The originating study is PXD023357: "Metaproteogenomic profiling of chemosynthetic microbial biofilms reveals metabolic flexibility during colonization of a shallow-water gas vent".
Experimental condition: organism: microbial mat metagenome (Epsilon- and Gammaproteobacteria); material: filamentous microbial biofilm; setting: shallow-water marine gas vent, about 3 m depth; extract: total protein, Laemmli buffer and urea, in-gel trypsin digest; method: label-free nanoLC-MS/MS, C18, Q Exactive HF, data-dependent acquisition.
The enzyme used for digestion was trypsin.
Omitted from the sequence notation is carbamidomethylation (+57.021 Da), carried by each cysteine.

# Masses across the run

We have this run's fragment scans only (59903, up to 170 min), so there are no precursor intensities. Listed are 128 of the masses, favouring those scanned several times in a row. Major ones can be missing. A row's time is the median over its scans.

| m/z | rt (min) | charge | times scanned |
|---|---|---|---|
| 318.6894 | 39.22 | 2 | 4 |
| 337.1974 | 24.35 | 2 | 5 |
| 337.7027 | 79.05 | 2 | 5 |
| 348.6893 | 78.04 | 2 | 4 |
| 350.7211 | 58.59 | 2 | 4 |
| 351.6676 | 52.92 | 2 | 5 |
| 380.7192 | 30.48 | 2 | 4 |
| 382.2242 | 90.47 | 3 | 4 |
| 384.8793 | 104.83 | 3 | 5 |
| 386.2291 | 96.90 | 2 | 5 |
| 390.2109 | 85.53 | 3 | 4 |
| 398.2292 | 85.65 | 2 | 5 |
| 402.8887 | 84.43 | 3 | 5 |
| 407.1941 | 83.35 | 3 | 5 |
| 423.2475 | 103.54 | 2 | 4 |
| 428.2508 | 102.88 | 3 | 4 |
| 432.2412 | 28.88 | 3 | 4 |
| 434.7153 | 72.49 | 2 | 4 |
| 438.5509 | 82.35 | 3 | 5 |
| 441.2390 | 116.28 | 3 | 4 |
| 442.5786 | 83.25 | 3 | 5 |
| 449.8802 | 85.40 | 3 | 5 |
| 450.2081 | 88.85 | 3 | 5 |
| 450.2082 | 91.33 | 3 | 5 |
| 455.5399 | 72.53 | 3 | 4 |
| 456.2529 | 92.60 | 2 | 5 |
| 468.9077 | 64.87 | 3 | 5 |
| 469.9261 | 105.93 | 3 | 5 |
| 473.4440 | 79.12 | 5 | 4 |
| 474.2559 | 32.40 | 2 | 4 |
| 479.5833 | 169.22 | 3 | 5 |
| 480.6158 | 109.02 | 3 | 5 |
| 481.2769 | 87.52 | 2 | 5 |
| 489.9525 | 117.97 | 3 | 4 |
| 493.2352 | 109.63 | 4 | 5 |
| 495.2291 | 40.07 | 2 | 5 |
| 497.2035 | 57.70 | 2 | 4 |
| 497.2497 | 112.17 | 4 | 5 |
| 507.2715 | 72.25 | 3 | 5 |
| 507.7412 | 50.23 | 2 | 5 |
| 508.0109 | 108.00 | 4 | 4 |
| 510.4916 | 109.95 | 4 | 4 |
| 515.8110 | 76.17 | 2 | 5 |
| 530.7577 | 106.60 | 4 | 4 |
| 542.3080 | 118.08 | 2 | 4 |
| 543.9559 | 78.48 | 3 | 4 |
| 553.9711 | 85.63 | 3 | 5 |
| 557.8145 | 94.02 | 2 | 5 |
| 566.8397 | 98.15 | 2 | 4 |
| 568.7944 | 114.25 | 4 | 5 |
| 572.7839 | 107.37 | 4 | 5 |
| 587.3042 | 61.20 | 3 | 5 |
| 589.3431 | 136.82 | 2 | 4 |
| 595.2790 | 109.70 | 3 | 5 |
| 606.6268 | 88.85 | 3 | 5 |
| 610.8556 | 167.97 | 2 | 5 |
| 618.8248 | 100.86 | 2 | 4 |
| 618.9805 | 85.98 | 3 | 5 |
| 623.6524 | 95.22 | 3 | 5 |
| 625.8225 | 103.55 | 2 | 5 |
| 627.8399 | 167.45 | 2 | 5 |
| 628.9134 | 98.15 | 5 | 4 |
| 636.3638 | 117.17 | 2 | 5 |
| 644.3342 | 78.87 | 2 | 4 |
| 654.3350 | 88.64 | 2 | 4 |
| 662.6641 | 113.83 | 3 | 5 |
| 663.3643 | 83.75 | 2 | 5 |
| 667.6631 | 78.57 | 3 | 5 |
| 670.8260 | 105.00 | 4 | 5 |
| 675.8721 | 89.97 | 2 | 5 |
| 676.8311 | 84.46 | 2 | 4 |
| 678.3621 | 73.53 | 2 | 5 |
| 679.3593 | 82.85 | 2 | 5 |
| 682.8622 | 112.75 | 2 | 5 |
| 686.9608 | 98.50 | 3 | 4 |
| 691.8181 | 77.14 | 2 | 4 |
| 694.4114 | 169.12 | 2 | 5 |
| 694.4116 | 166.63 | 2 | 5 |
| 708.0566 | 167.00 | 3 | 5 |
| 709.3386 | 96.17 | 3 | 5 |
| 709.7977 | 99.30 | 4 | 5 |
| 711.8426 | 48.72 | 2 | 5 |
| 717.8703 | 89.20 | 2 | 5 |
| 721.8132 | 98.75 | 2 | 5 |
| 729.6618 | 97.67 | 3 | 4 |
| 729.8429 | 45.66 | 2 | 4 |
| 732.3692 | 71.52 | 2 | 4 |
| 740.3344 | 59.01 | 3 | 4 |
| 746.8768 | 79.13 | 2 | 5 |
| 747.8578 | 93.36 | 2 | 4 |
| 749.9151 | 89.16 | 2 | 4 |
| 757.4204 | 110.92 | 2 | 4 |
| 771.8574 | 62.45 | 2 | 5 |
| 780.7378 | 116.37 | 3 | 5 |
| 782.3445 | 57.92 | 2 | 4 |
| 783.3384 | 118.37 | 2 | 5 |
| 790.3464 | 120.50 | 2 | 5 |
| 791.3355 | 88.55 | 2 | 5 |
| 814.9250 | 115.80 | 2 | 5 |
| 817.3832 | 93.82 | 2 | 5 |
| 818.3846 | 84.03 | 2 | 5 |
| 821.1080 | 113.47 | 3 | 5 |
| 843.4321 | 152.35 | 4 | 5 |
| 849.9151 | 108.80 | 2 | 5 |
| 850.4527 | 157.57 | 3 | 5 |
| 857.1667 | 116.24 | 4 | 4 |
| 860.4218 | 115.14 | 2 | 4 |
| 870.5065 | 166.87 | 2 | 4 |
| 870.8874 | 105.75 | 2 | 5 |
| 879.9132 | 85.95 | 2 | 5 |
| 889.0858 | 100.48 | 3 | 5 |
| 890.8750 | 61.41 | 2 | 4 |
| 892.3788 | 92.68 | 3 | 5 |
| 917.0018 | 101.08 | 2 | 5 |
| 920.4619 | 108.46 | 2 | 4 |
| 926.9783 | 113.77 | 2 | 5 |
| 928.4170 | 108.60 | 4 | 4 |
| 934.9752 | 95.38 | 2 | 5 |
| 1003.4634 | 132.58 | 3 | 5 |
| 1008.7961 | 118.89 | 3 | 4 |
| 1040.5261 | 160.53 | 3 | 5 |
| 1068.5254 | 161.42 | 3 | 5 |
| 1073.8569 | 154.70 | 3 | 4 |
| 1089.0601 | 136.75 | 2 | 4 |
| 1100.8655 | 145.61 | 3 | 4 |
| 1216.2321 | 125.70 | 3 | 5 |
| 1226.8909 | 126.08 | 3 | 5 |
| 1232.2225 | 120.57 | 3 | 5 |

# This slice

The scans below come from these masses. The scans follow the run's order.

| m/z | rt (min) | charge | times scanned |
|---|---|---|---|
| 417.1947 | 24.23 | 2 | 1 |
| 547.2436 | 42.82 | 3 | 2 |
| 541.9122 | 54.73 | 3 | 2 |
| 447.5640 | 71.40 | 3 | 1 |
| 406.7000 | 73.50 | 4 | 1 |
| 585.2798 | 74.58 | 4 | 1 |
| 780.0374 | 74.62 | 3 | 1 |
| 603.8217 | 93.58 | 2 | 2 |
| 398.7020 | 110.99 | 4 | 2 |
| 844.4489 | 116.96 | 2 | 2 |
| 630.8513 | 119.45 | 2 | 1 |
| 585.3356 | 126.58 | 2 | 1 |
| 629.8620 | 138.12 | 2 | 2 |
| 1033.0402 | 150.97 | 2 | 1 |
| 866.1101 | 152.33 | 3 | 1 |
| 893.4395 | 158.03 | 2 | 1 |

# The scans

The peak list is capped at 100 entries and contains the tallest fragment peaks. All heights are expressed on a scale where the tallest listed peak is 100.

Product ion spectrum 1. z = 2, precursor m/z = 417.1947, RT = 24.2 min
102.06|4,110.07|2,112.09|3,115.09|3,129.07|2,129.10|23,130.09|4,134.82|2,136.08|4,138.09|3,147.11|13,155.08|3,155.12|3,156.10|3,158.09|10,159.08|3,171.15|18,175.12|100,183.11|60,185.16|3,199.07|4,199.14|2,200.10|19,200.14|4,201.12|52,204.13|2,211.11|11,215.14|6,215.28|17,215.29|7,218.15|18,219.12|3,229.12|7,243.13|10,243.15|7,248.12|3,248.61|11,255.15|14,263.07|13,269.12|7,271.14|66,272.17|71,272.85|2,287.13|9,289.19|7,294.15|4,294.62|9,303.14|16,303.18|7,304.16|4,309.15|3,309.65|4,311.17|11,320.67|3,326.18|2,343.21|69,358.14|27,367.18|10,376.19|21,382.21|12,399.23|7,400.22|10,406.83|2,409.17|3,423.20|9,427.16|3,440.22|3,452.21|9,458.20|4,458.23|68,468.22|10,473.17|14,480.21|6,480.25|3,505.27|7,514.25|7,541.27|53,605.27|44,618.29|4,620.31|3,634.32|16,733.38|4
Leading candidate: EVM(+15.99)DAPR
Chance of being right: 85%
Other possibilities: another sequence or form (15%)
Fragment assignments:
- a1, 102.06
- Imm-R-NH3, 112.09
- y1-NH3, 158.09
- y1, 175.12
- a2, 201.12
- b2-H2O, 211.11
- b2, 229.12
- y2-NH3, 255.15
- internal M(+15.99)D, 263.07
- y5-CH4SO^2, 271.14
- y2, 272.17
- y5-NH3^2, 294.62
- y5^2, 303.14
- y3-NH3, 326.18
- y3, 343.21
- b3-H2O, 358.14
- y4-H2O, 440.22
- y4, 458.23
- b4-H2O, 473.17
- y5-CH4SO, 541.27
- y5, 605.27

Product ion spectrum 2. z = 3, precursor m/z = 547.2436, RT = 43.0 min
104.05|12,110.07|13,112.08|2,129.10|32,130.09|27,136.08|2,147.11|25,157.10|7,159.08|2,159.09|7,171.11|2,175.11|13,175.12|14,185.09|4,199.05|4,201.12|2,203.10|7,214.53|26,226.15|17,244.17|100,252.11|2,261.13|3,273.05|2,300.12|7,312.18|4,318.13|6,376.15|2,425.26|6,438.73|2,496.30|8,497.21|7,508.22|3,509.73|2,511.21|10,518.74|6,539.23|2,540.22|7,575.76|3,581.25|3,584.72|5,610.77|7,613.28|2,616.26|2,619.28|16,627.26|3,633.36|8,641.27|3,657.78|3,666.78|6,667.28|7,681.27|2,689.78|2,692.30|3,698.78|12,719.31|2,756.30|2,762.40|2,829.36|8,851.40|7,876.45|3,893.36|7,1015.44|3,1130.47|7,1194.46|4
Leading candidate: TTDWHENHM(+15.99)LDPK
Chance of being right: 99%
Fragment assignments:
- Imm-M, 104.05
- Imm-H, 110.07
- y1-H2O, 129.10
- y1-NH3, 130.09
- y1, 147.11
- Imm-W, 159.09
- a2, 175.11
- b2-H2O, 185.09
- b2, 203.10
- y2-H2O, 226.15
- y2, 244.17
- internal NH, 252.11
- internal M(+15.99)L, 261.13
- b3-H2O, 300.12
- b3, 318.13
- internal M(+15.99)LD, 376.15
- b8^2, 511.21
- internal TDWH, 540.22
- b9^2, 584.72
- a5, 613.28
- b5, 641.27
- b11-H2O^2, 689.78
- b11^2, 698.78
- y11^2, 719.31

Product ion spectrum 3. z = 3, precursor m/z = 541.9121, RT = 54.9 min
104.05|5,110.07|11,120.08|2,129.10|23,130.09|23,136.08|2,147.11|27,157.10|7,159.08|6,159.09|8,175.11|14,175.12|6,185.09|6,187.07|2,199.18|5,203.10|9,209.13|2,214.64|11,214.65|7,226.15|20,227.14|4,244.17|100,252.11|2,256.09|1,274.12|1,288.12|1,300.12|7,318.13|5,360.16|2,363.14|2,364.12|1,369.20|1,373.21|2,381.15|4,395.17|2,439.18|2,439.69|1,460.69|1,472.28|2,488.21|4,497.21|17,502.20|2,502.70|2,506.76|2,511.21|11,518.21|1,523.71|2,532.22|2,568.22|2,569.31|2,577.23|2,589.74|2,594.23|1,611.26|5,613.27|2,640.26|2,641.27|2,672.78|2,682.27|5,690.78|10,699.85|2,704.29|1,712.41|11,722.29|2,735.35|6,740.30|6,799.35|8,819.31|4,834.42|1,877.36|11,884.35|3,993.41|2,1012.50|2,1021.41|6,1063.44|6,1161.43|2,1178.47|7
Relative to scan 2, this peptide measures about 15.99 Da lighter. The peaks in common include that scan's b2, b3, b5, b8^2, y1 and y2. Moved by the same mass, divided by the ion's charge: that scan's b11^2 to 690.78.
Leading candidate: TTDWHENHMLDPK
Chance of being right: 99%
Fragment assignments:
- Imm-M, 104.05
- Imm-H, 110.07
- y1-H2O, 129.10
- y1-NH3, 130.09
- y1, 147.11
- Imm-W, 159.09
- a2, 175.11
- b2-H2O, 185.09
- b2, 203.10
- y2-H2O, 226.15
- y2-NH3, 227.14
- y2, 244.17
- internal NH, 252.11
- b3-H2O, 300.12
- b3, 318.13
- internal MLD, 360.16
- internal HEN-H2O, 363.14
- internal HEN, 381.15
- y4, 472.28
- b8-H2O^2, 502.20
- b8-H2O^2+i, 502.70
- b8^2, 511.21
- internal HENH, 518.21
- b9-NH3^2, 568.22
- a5, 613.27
- b5, 641.27
- b11-NH3^2, 682.27
- b11^2, 690.78
- b7, 884.35
- a8, 993.41
- b8, 1021.41

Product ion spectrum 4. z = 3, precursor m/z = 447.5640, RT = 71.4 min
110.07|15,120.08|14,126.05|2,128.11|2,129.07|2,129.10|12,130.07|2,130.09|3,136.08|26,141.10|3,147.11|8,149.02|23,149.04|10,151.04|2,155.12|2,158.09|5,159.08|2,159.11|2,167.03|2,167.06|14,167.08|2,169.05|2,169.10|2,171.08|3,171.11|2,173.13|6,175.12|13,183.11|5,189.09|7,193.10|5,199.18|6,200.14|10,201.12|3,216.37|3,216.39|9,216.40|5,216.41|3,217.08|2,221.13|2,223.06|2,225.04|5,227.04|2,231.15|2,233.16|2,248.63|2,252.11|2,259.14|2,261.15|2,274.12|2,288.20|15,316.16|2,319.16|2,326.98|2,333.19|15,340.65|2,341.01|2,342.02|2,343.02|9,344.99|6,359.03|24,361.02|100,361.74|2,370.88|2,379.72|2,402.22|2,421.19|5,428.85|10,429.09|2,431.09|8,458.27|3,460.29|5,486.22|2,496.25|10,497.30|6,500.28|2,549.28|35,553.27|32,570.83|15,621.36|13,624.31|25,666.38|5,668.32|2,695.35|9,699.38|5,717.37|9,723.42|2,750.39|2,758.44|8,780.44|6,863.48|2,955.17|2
Leading candidate: KCLFPAAGYGTR
Chance of being right: 99%
Fragment assignments:
- Imm-F, 120.08
- Imm-Y, 136.08
- y1-NH3, 158.09
- y1, 175.12
- b3-NH3^2, 193.10
- y4^2, 248.63
- y2-NH3, 259.14
- y3-NH3, 316.16
- y3, 333.19
- b3, 402.22
- internal CLF, 421.19
- y4, 496.25
- b4, 549.28
- y5, 553.27
- y6, 624.31
- y7, 695.35
- b6, 717.37

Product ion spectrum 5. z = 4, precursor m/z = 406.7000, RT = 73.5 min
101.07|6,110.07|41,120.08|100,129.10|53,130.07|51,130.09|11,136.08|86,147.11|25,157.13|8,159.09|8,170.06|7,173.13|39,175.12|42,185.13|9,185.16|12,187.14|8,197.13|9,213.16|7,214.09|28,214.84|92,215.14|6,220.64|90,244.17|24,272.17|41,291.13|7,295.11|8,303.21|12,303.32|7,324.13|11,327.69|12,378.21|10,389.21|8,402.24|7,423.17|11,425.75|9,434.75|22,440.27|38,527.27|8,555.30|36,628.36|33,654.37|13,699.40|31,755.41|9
Leading candidate: FM(+15.99)QWM(+15.99)LTVDHKR
Chance of being right: 99%
Fragment assignments:
- Imm-Q, 101.07
- Imm-H, 110.07
- Imm-F, 120.08
- Imm-W, 159.09
- y1, 175.12
- internal LT-CO, 187.14
- internal LT-H2O, 197.13
- internal LT, 215.14
- y3^2, 220.64
- b2, 295.11
- y2, 303.21
- y5^2, 327.69
- y6^2, 378.21
- b3, 423.17
- y7-H2O^2, 425.75
- y7^2, 434.75
- y3, 440.27
- y4, 555.30
- y5, 654.37
- y6, 755.41

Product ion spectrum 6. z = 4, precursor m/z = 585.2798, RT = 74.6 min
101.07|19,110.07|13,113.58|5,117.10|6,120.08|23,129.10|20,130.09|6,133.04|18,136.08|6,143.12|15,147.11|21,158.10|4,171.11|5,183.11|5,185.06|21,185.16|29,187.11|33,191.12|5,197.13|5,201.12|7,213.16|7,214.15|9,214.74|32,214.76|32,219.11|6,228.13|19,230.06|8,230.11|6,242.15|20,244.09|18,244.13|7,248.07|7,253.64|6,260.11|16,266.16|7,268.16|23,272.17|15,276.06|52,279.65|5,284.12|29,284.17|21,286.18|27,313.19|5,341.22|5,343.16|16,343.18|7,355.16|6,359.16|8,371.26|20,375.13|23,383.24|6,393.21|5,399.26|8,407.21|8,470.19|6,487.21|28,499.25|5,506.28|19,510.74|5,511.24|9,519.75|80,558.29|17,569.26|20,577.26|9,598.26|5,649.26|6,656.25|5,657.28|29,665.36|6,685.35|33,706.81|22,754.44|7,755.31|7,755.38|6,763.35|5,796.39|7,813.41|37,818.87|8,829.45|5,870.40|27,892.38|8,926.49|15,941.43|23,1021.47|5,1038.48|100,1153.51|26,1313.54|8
Leading candidate: DKDQVVQIVCDPADNT(+27.99)EVHK
Chance of being right: 85%
Other possibilities: another sequence or form (15%)
Fragment assignments:
- Imm-Q, 101.07
- Imm-H, 110.07
- y1-H2O, 129.10
- y1-NH3, 130.09
- Imm-C(cam), 133.04
- y1, 147.11
- internal IV-CO, 185.16
- internal IV, 213.16
- internal QI-CO, 214.15
- internal QV, 228.13
- internal QI, 242.15
- internal DQ, 244.09
- b2, 244.13
- internal CD-CO, 248.07
- internal VC, 260.11
- y2-H2O, 266.16
- internal CD, 276.06
- internal DPA, 284.12
- y2, 284.17
- internal VQI, 341.22
- internal DQV, 343.16
- b6^2, 343.18
- b3, 359.16
- internal VCD, 375.13
- y3, 383.24
- b7^2, 407.21
- b4-NH3, 470.19
- b4, 487.21
- y9-H2O^2, 510.74
- y9-NH3^2, 511.24
- y9^2, 519.75
- b5-NH3, 569.26
- y10^2, 577.26
- internal PADNT(+27.99)E, 656.25
- y11^2, 657.28
- b6, 685.35
- y12^2, 706.81
- y6, 755.38
- y13^2, 763.35
- b7-NH3, 796.39
- b7, 813.41
- y14-NH3^2, 818.87
- y7, 870.40
- b8, 926.49
- y8, 941.43
- y9-NH3, 1021.47
- y9, 1038.48
- y10, 1153.51
- y11, 1313.54

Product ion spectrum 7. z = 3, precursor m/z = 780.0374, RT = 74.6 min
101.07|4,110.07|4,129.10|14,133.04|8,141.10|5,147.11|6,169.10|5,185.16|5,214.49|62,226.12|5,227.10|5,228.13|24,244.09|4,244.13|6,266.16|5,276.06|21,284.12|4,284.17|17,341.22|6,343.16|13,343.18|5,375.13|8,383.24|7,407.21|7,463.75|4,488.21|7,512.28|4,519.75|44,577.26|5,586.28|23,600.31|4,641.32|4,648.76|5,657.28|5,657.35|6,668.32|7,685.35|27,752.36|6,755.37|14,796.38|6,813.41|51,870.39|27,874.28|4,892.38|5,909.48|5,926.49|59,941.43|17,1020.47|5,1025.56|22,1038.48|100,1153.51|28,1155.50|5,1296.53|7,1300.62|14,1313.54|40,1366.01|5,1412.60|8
Same neutral mass as scan 6, at another charge and at about the same time. Shared peaks include that scan's y7, y8, y9, y9^2, y10, y10^2, y11 and y11^2.
Leading candidate: DKDQVVQIVCDPADNT(+27.99)EVHK
Chance of being right: 90%
Fragment assignments:
- Imm-Q, 101.07
- Imm-H, 110.07
- y1-H2O, 129.10
- Imm-C(cam), 133.04
- internal PA-CO, 141.10
- y1, 147.11
- internal PA, 169.10
- b2-H2O, 226.12
- b2-NH3, 227.10
- internal QV, 228.13
- internal DQ, 244.09
- b2, 244.13
- y2-H2O, 266.16
- internal CD, 276.06
- internal DPA, 284.12
- y2, 284.17
- internal VQI, 341.22
- internal DQV, 343.16
- b6^2, 343.18
- internal VCD, 375.13
- y3, 383.24
- b7^2, 407.21
- b8^2, 463.75
- internal IVCD, 488.21
- y4, 512.28
- y9^2, 519.75
- y10^2, 577.26
- b5, 586.28
- y5, 641.32
- y11-NH3^2, 648.76
- y11^2, 657.28
- a6, 657.35
- b6-NH3, 668.32
- b6, 685.35
- y6, 755.37
- b7-NH3, 796.38
- b7, 813.41
- y7, 870.39
- b8, 926.49
- y8, 941.43
- y9-H2O, 1020.47
- b9, 1025.56
- y9, 1038.48
- y10, 1153.51
- b11, 1300.62
- y11, 1313.54
- y12, 1412.60

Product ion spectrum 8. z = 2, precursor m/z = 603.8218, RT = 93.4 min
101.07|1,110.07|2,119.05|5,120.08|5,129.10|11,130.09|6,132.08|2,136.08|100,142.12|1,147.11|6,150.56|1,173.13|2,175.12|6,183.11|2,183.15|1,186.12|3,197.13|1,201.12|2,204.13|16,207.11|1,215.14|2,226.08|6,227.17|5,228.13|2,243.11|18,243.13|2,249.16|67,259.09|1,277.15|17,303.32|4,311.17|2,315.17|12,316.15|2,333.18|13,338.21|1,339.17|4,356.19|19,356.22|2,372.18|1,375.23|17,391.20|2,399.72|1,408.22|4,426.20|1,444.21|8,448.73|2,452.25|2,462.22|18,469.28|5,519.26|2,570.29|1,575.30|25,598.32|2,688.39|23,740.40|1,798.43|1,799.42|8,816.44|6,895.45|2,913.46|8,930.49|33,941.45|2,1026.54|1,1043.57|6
Leading candidate: YINQLLEEGK
Chance of being right: 99%
Fragment assignments:
- Imm-Q, 101.07
- y1-H2O, 129.10
- y1-NH3, 130.09
- Imm-Y, 136.08
- y1, 147.11
- y2-H2O, 186.12
- y2, 204.13
- internal LE-CO, 215.14
- internal LL, 227.17
- internal IN, 228.13
- internal NQ, 243.11
- internal LE, 243.13
- a2, 249.16
- internal EE, 259.09
- b2, 277.15
- y3-H2O, 315.17
- y3-NH3, 316.15
- y3, 333.18
- internal LLE-H2O, 338.21
- internal INQ, 356.19
- internal LLE, 356.22
- internal LEE, 372.18
- b3, 391.20
- y7-H2O^2, 399.72
- y4-H2O, 444.21
- y4, 462.22
- internal INQL, 469.28
- b4, 519.26
- y5, 575.30
- y6, 688.39
- y7-H2O, 798.43
- y7-NH3, 799.42
- y7, 816.44
- y8-NH3, 913.46
- y8, 930.49
- y9-NH3, 1026.54
- y9, 1043.57

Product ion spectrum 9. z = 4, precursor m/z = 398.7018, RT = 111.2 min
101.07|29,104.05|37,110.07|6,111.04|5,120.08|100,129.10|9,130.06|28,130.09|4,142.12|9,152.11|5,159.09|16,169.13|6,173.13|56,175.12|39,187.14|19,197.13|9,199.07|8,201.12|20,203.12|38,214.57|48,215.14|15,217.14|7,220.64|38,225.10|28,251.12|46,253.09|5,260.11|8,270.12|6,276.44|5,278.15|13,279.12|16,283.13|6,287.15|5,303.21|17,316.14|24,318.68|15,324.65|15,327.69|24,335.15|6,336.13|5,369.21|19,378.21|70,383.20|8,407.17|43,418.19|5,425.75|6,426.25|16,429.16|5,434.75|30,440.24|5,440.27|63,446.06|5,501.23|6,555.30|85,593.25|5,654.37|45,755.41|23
Relative to scan 5, this peptide measures about 31.99 Da lighter. The peaks in common include that scan's y3, y3^2, y4, y5, y5^2, y6, y6^2 and y7^2.
Leading candidate: FMQWMLTVDHKR
Chance of being right: 99%
Fragment assignments:
- Imm-Q, 101.07
- Imm-M, 104.05
- Imm-H, 110.07
- Imm-F, 120.08
- Imm-W, 159.09
- internal TV-CO, 173.13
- y1, 175.12
- internal LT-CO, 187.14
- internal LT-H2O, 197.13
- internal TV, 201.12
- internal LT, 215.14
- y3^2, 220.64
- a2, 251.12
- internal DH, 253.09
- internal MQ, 260.11
- y4^2, 278.15
- b2, 279.12
- y2, 303.21
- y5-H2O^2, 318.68
- y5^2, 327.69
- y6-H2O^2, 369.21
- y6^2, 378.21
- b3, 407.17
- y7-H2O^2, 425.75
- y7^2, 434.75
- y3, 440.27
- y4, 555.30
- b4, 593.25
- y5, 654.37
- y6, 755.41

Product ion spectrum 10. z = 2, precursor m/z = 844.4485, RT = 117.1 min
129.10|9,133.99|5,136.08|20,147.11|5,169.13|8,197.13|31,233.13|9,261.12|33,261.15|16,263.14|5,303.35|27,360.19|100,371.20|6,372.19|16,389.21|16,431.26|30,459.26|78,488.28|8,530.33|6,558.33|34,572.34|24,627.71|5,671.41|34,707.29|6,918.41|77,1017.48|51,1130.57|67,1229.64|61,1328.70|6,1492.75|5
Leading candidate: VPYVVIVGDEEVQNK
Chance of being right: 99%
Fragment assignments:
- y1-H2O, 129.10
- Imm-Y, 136.08
- y1, 147.11
- a2, 169.13
- b2, 197.13
- internal PY-CO, 233.13
- internal PY, 261.12
- y2, 261.15
- internal YV, 263.14
- b3, 360.19
- y3-H2O, 371.20
- y3-NH3, 372.19
- y3, 389.21
- a4, 431.26
- b4, 459.26
- y4, 488.28
- a5, 530.33
- b5, 558.33
- internal PYVVI, 572.34
- b6, 671.41
- y8, 918.41
- y9, 1017.48
- y10, 1130.57
- y11, 1229.64
- y12, 1328.70

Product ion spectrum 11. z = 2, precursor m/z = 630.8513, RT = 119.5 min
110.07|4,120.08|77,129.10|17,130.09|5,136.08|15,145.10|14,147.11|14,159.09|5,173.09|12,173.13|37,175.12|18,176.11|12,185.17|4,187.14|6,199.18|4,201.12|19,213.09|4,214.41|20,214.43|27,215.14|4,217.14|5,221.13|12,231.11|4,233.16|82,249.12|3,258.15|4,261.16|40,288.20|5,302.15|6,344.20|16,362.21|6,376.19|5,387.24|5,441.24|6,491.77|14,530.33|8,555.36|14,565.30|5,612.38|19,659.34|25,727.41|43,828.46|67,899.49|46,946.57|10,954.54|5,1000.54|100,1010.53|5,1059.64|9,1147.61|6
Leading candidate: LFTATS(+27.99)GPGLLR
Chance of being right: 90%
Fragment assignments:
- Imm-F, 120.08
- internal TA-CO, 145.10
- internal TA, 173.09
- y1, 175.12
- internal FT-CO, 221.13
- internal FT-H2O, 231.11
- a2, 233.16
- internal FT, 249.12
- b2, 261.16
- y2, 288.20
- b3-H2O, 344.20
- b3, 362.21
- y9-H2O^2, 441.24
- y10-H2O^2, 491.77
- y5, 555.36
- y11-H2O^2, 565.30
- y6, 612.38
- y7, 727.41
- y8, 828.46
- y9, 899.49
- y10, 1000.54
- y11, 1147.61

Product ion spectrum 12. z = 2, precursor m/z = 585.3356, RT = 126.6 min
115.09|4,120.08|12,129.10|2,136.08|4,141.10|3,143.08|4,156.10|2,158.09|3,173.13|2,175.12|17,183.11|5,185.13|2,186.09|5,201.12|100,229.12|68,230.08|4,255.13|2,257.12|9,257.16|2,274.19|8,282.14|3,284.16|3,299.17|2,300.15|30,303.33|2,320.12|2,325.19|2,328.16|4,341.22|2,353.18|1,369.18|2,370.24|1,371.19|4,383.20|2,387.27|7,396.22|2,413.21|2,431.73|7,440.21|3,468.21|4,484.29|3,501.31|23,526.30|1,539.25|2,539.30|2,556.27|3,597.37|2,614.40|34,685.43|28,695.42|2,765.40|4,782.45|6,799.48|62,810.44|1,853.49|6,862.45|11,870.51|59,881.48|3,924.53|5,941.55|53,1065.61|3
Leading candidate: DLAANALNLVR
Chance of being right: 99%
Fragment assignments:
- internal AA-CO, 115.09
- internal AA, 143.08
- y1-NH3, 158.09
- y1, 175.12
- internal LA, 185.13
- internal AN, 186.09
- a2, 201.12
- b2, 229.12
- internal AAN, 257.12
- y2-NH3, 257.16
- y2, 274.19
- b3-H2O, 282.14
- internal NAL, 299.17
- b3, 300.15
- internal AANA, 328.16
- internal LNL, 341.22
- b4-H2O, 353.18
- y3-NH3, 370.24
- b4, 371.19
- y3, 387.27
- internal NALN, 413.21
- b5-NH3, 468.21
- y4-NH3, 484.29
- y4, 501.31
- b6-NH3, 539.25
- b6, 556.27
- y5-NH3, 597.37
- y5, 614.40
- y6, 685.43
- y7-NH3, 782.45
- y7, 799.48
- y8-NH3, 853.49
- y8, 870.51
- y9-NH3, 924.53
- y9, 941.55

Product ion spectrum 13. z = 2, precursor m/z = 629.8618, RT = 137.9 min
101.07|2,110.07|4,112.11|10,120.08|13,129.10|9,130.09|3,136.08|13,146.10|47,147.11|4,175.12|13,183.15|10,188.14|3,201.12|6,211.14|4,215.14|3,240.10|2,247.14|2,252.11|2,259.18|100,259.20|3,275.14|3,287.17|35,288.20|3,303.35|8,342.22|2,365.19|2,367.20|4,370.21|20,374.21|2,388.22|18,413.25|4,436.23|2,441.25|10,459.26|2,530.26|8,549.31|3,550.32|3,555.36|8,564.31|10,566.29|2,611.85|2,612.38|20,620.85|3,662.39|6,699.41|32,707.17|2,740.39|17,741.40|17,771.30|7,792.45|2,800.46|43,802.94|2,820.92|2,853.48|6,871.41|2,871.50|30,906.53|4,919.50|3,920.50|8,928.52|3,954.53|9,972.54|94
Against scan 11, this peptide measures about 1.98 Da lighter. The peaks in common include scan 11's y1, y2, y5 and y6.
Leading candidate: (+26.02)-LFTATSGPGLLR
Chance of being right: 75%
Other possibilities: another sequence or form (25%)
Fragment assignments:
- a1, 112.11
- Imm-F, 120.08
- y1, 175.12
- a2, 259.18
- b2, 287.17
- y2, 288.20
- b3-H2O, 370.21
- b3, 388.22
- b4-H2O, 441.25
- b4, 459.26
- y5, 555.36
- y6, 612.38
- precursor-H2O^2, 620.85
- y7, 699.41
- y8, 800.46
- y9-H2O, 853.48
- y9, 871.50
- y10-H2O, 954.53
- y10, 972.54

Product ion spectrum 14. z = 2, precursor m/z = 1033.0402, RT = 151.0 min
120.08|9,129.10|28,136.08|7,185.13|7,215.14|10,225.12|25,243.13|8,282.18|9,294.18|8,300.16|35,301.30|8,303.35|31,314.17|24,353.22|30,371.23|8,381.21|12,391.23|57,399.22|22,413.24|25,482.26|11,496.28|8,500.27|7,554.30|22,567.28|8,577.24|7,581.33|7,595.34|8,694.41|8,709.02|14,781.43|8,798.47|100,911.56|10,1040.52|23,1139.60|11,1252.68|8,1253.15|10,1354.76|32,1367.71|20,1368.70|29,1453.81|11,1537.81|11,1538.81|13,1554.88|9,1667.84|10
Leading candidate: ELGVEGIDLVCVNLYPFK
Chance of being right: 99%
Fragment assignments:
- Imm-F, 120.08
- y1-H2O, 129.10
- Imm-Y, 136.08
- a2, 215.14
- b2-H2O, 225.12
- b2, 243.13
- y2, 294.18
- b3, 300.16
- a4, 371.23
- b4-H2O, 381.21
- y3, 391.23
- b4, 399.22
- y4, 554.30
- b6-H2O, 567.28
- y6, 781.43
- y8, 1040.52
- y9, 1139.60
- y10, 1252.68
- y11, 1367.71
- y11+i, 1368.70
- y13, 1537.81
- y13+i, 1538.81
Probable second peptide in the scan: IAEVVTVTDNLIPALEQLK (2+, m/z 1033.59): b2 185.13, b3 314.17, b4 413.24, y7 798.47, y8 911.56, y12 1354.76, y14 1554.88

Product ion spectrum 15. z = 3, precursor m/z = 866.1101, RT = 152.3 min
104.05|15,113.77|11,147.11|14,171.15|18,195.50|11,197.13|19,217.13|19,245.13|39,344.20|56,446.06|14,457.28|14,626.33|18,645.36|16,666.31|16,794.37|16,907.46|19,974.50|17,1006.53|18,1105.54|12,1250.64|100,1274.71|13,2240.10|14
Leading candidate: VVGELFGSGQMQLPFVLQSAETMK
Chance of being right: 90%
Fragment assignments:
- Imm-M, 104.05
- y1, 147.11
- a2, 171.15
- internal PF-CO, 217.13
- internal PF, 245.13
- internal PFV, 344.20
- internal LPFV, 457.28
- b6, 645.36
- y6, 666.31
- y7, 794.37
- y8, 907.46
- b10, 974.50
- y9, 1006.53
- b11, 1105.54
- y11, 1250.64

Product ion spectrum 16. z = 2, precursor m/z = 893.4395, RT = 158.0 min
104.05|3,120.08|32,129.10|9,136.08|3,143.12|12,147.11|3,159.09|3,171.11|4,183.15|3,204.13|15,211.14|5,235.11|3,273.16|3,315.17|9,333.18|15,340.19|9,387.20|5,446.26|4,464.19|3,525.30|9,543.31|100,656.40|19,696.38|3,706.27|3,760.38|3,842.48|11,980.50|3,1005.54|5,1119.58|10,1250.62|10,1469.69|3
Leading candidate: GIFSMMNYWLPLEGK
Chance of being right: 99%
Fragment assignments:
- Imm-M, 104.05
- Imm-F, 120.08
- y1-H2O, 129.10
- Imm-Y, 136.08
- a2, 143.12
- y1, 147.11
- Imm-W, 159.09
- b2, 171.11
- internal LP-CO, 183.15
- y2, 204.13
- internal LP, 211.14
- internal FS, 235.11
- y3-H2O, 315.17
- y3, 333.18
- internal PLE, 340.19
- b4-H2O, 387.20
- y4, 446.26
- internal NYW, 464.19
- y5-H2O, 525.30
- y5, 543.31
- y6, 656.40
- y7, 842.48
- y8, 1005.54
- y9, 1119.58
- y10, 1250.62

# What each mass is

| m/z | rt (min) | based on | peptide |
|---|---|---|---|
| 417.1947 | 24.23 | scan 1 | EVM(+15.99)DAPR |
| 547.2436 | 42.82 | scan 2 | TTDWHENHM(+15.99)LDPK |
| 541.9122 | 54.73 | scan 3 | TTDWHENHMLDPK |
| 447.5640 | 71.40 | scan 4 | KCLFPAAGYGTR |
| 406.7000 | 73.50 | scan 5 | FM(+15.99)QWM(+15.99)LTVDHKR |
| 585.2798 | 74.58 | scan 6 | DKDQVVQIVCDPADNT(+27.99)EVHK |
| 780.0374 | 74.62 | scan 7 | DKDQVVQIVCDPADNT(+27.99)EVHK |
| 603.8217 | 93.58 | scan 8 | YINQLLEEGK |
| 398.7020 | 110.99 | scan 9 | FMQWMLTVDHKR |
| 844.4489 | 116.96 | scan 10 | VPYVVIVGDEEVQNK |
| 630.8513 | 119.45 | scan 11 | LFTATS(+27.99)GPGLLR |
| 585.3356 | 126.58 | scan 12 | DLAANALNLVR |
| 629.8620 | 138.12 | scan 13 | (+26.02)-LFTATSGPGLLR (uncertain) |
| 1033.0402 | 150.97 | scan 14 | ELGVEGIDLVCVNLYPFK |
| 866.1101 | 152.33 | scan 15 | VVGELFGSGQMQLPFVLQSAETMK |
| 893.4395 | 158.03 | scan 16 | GIFSMMNYWLPLEGK |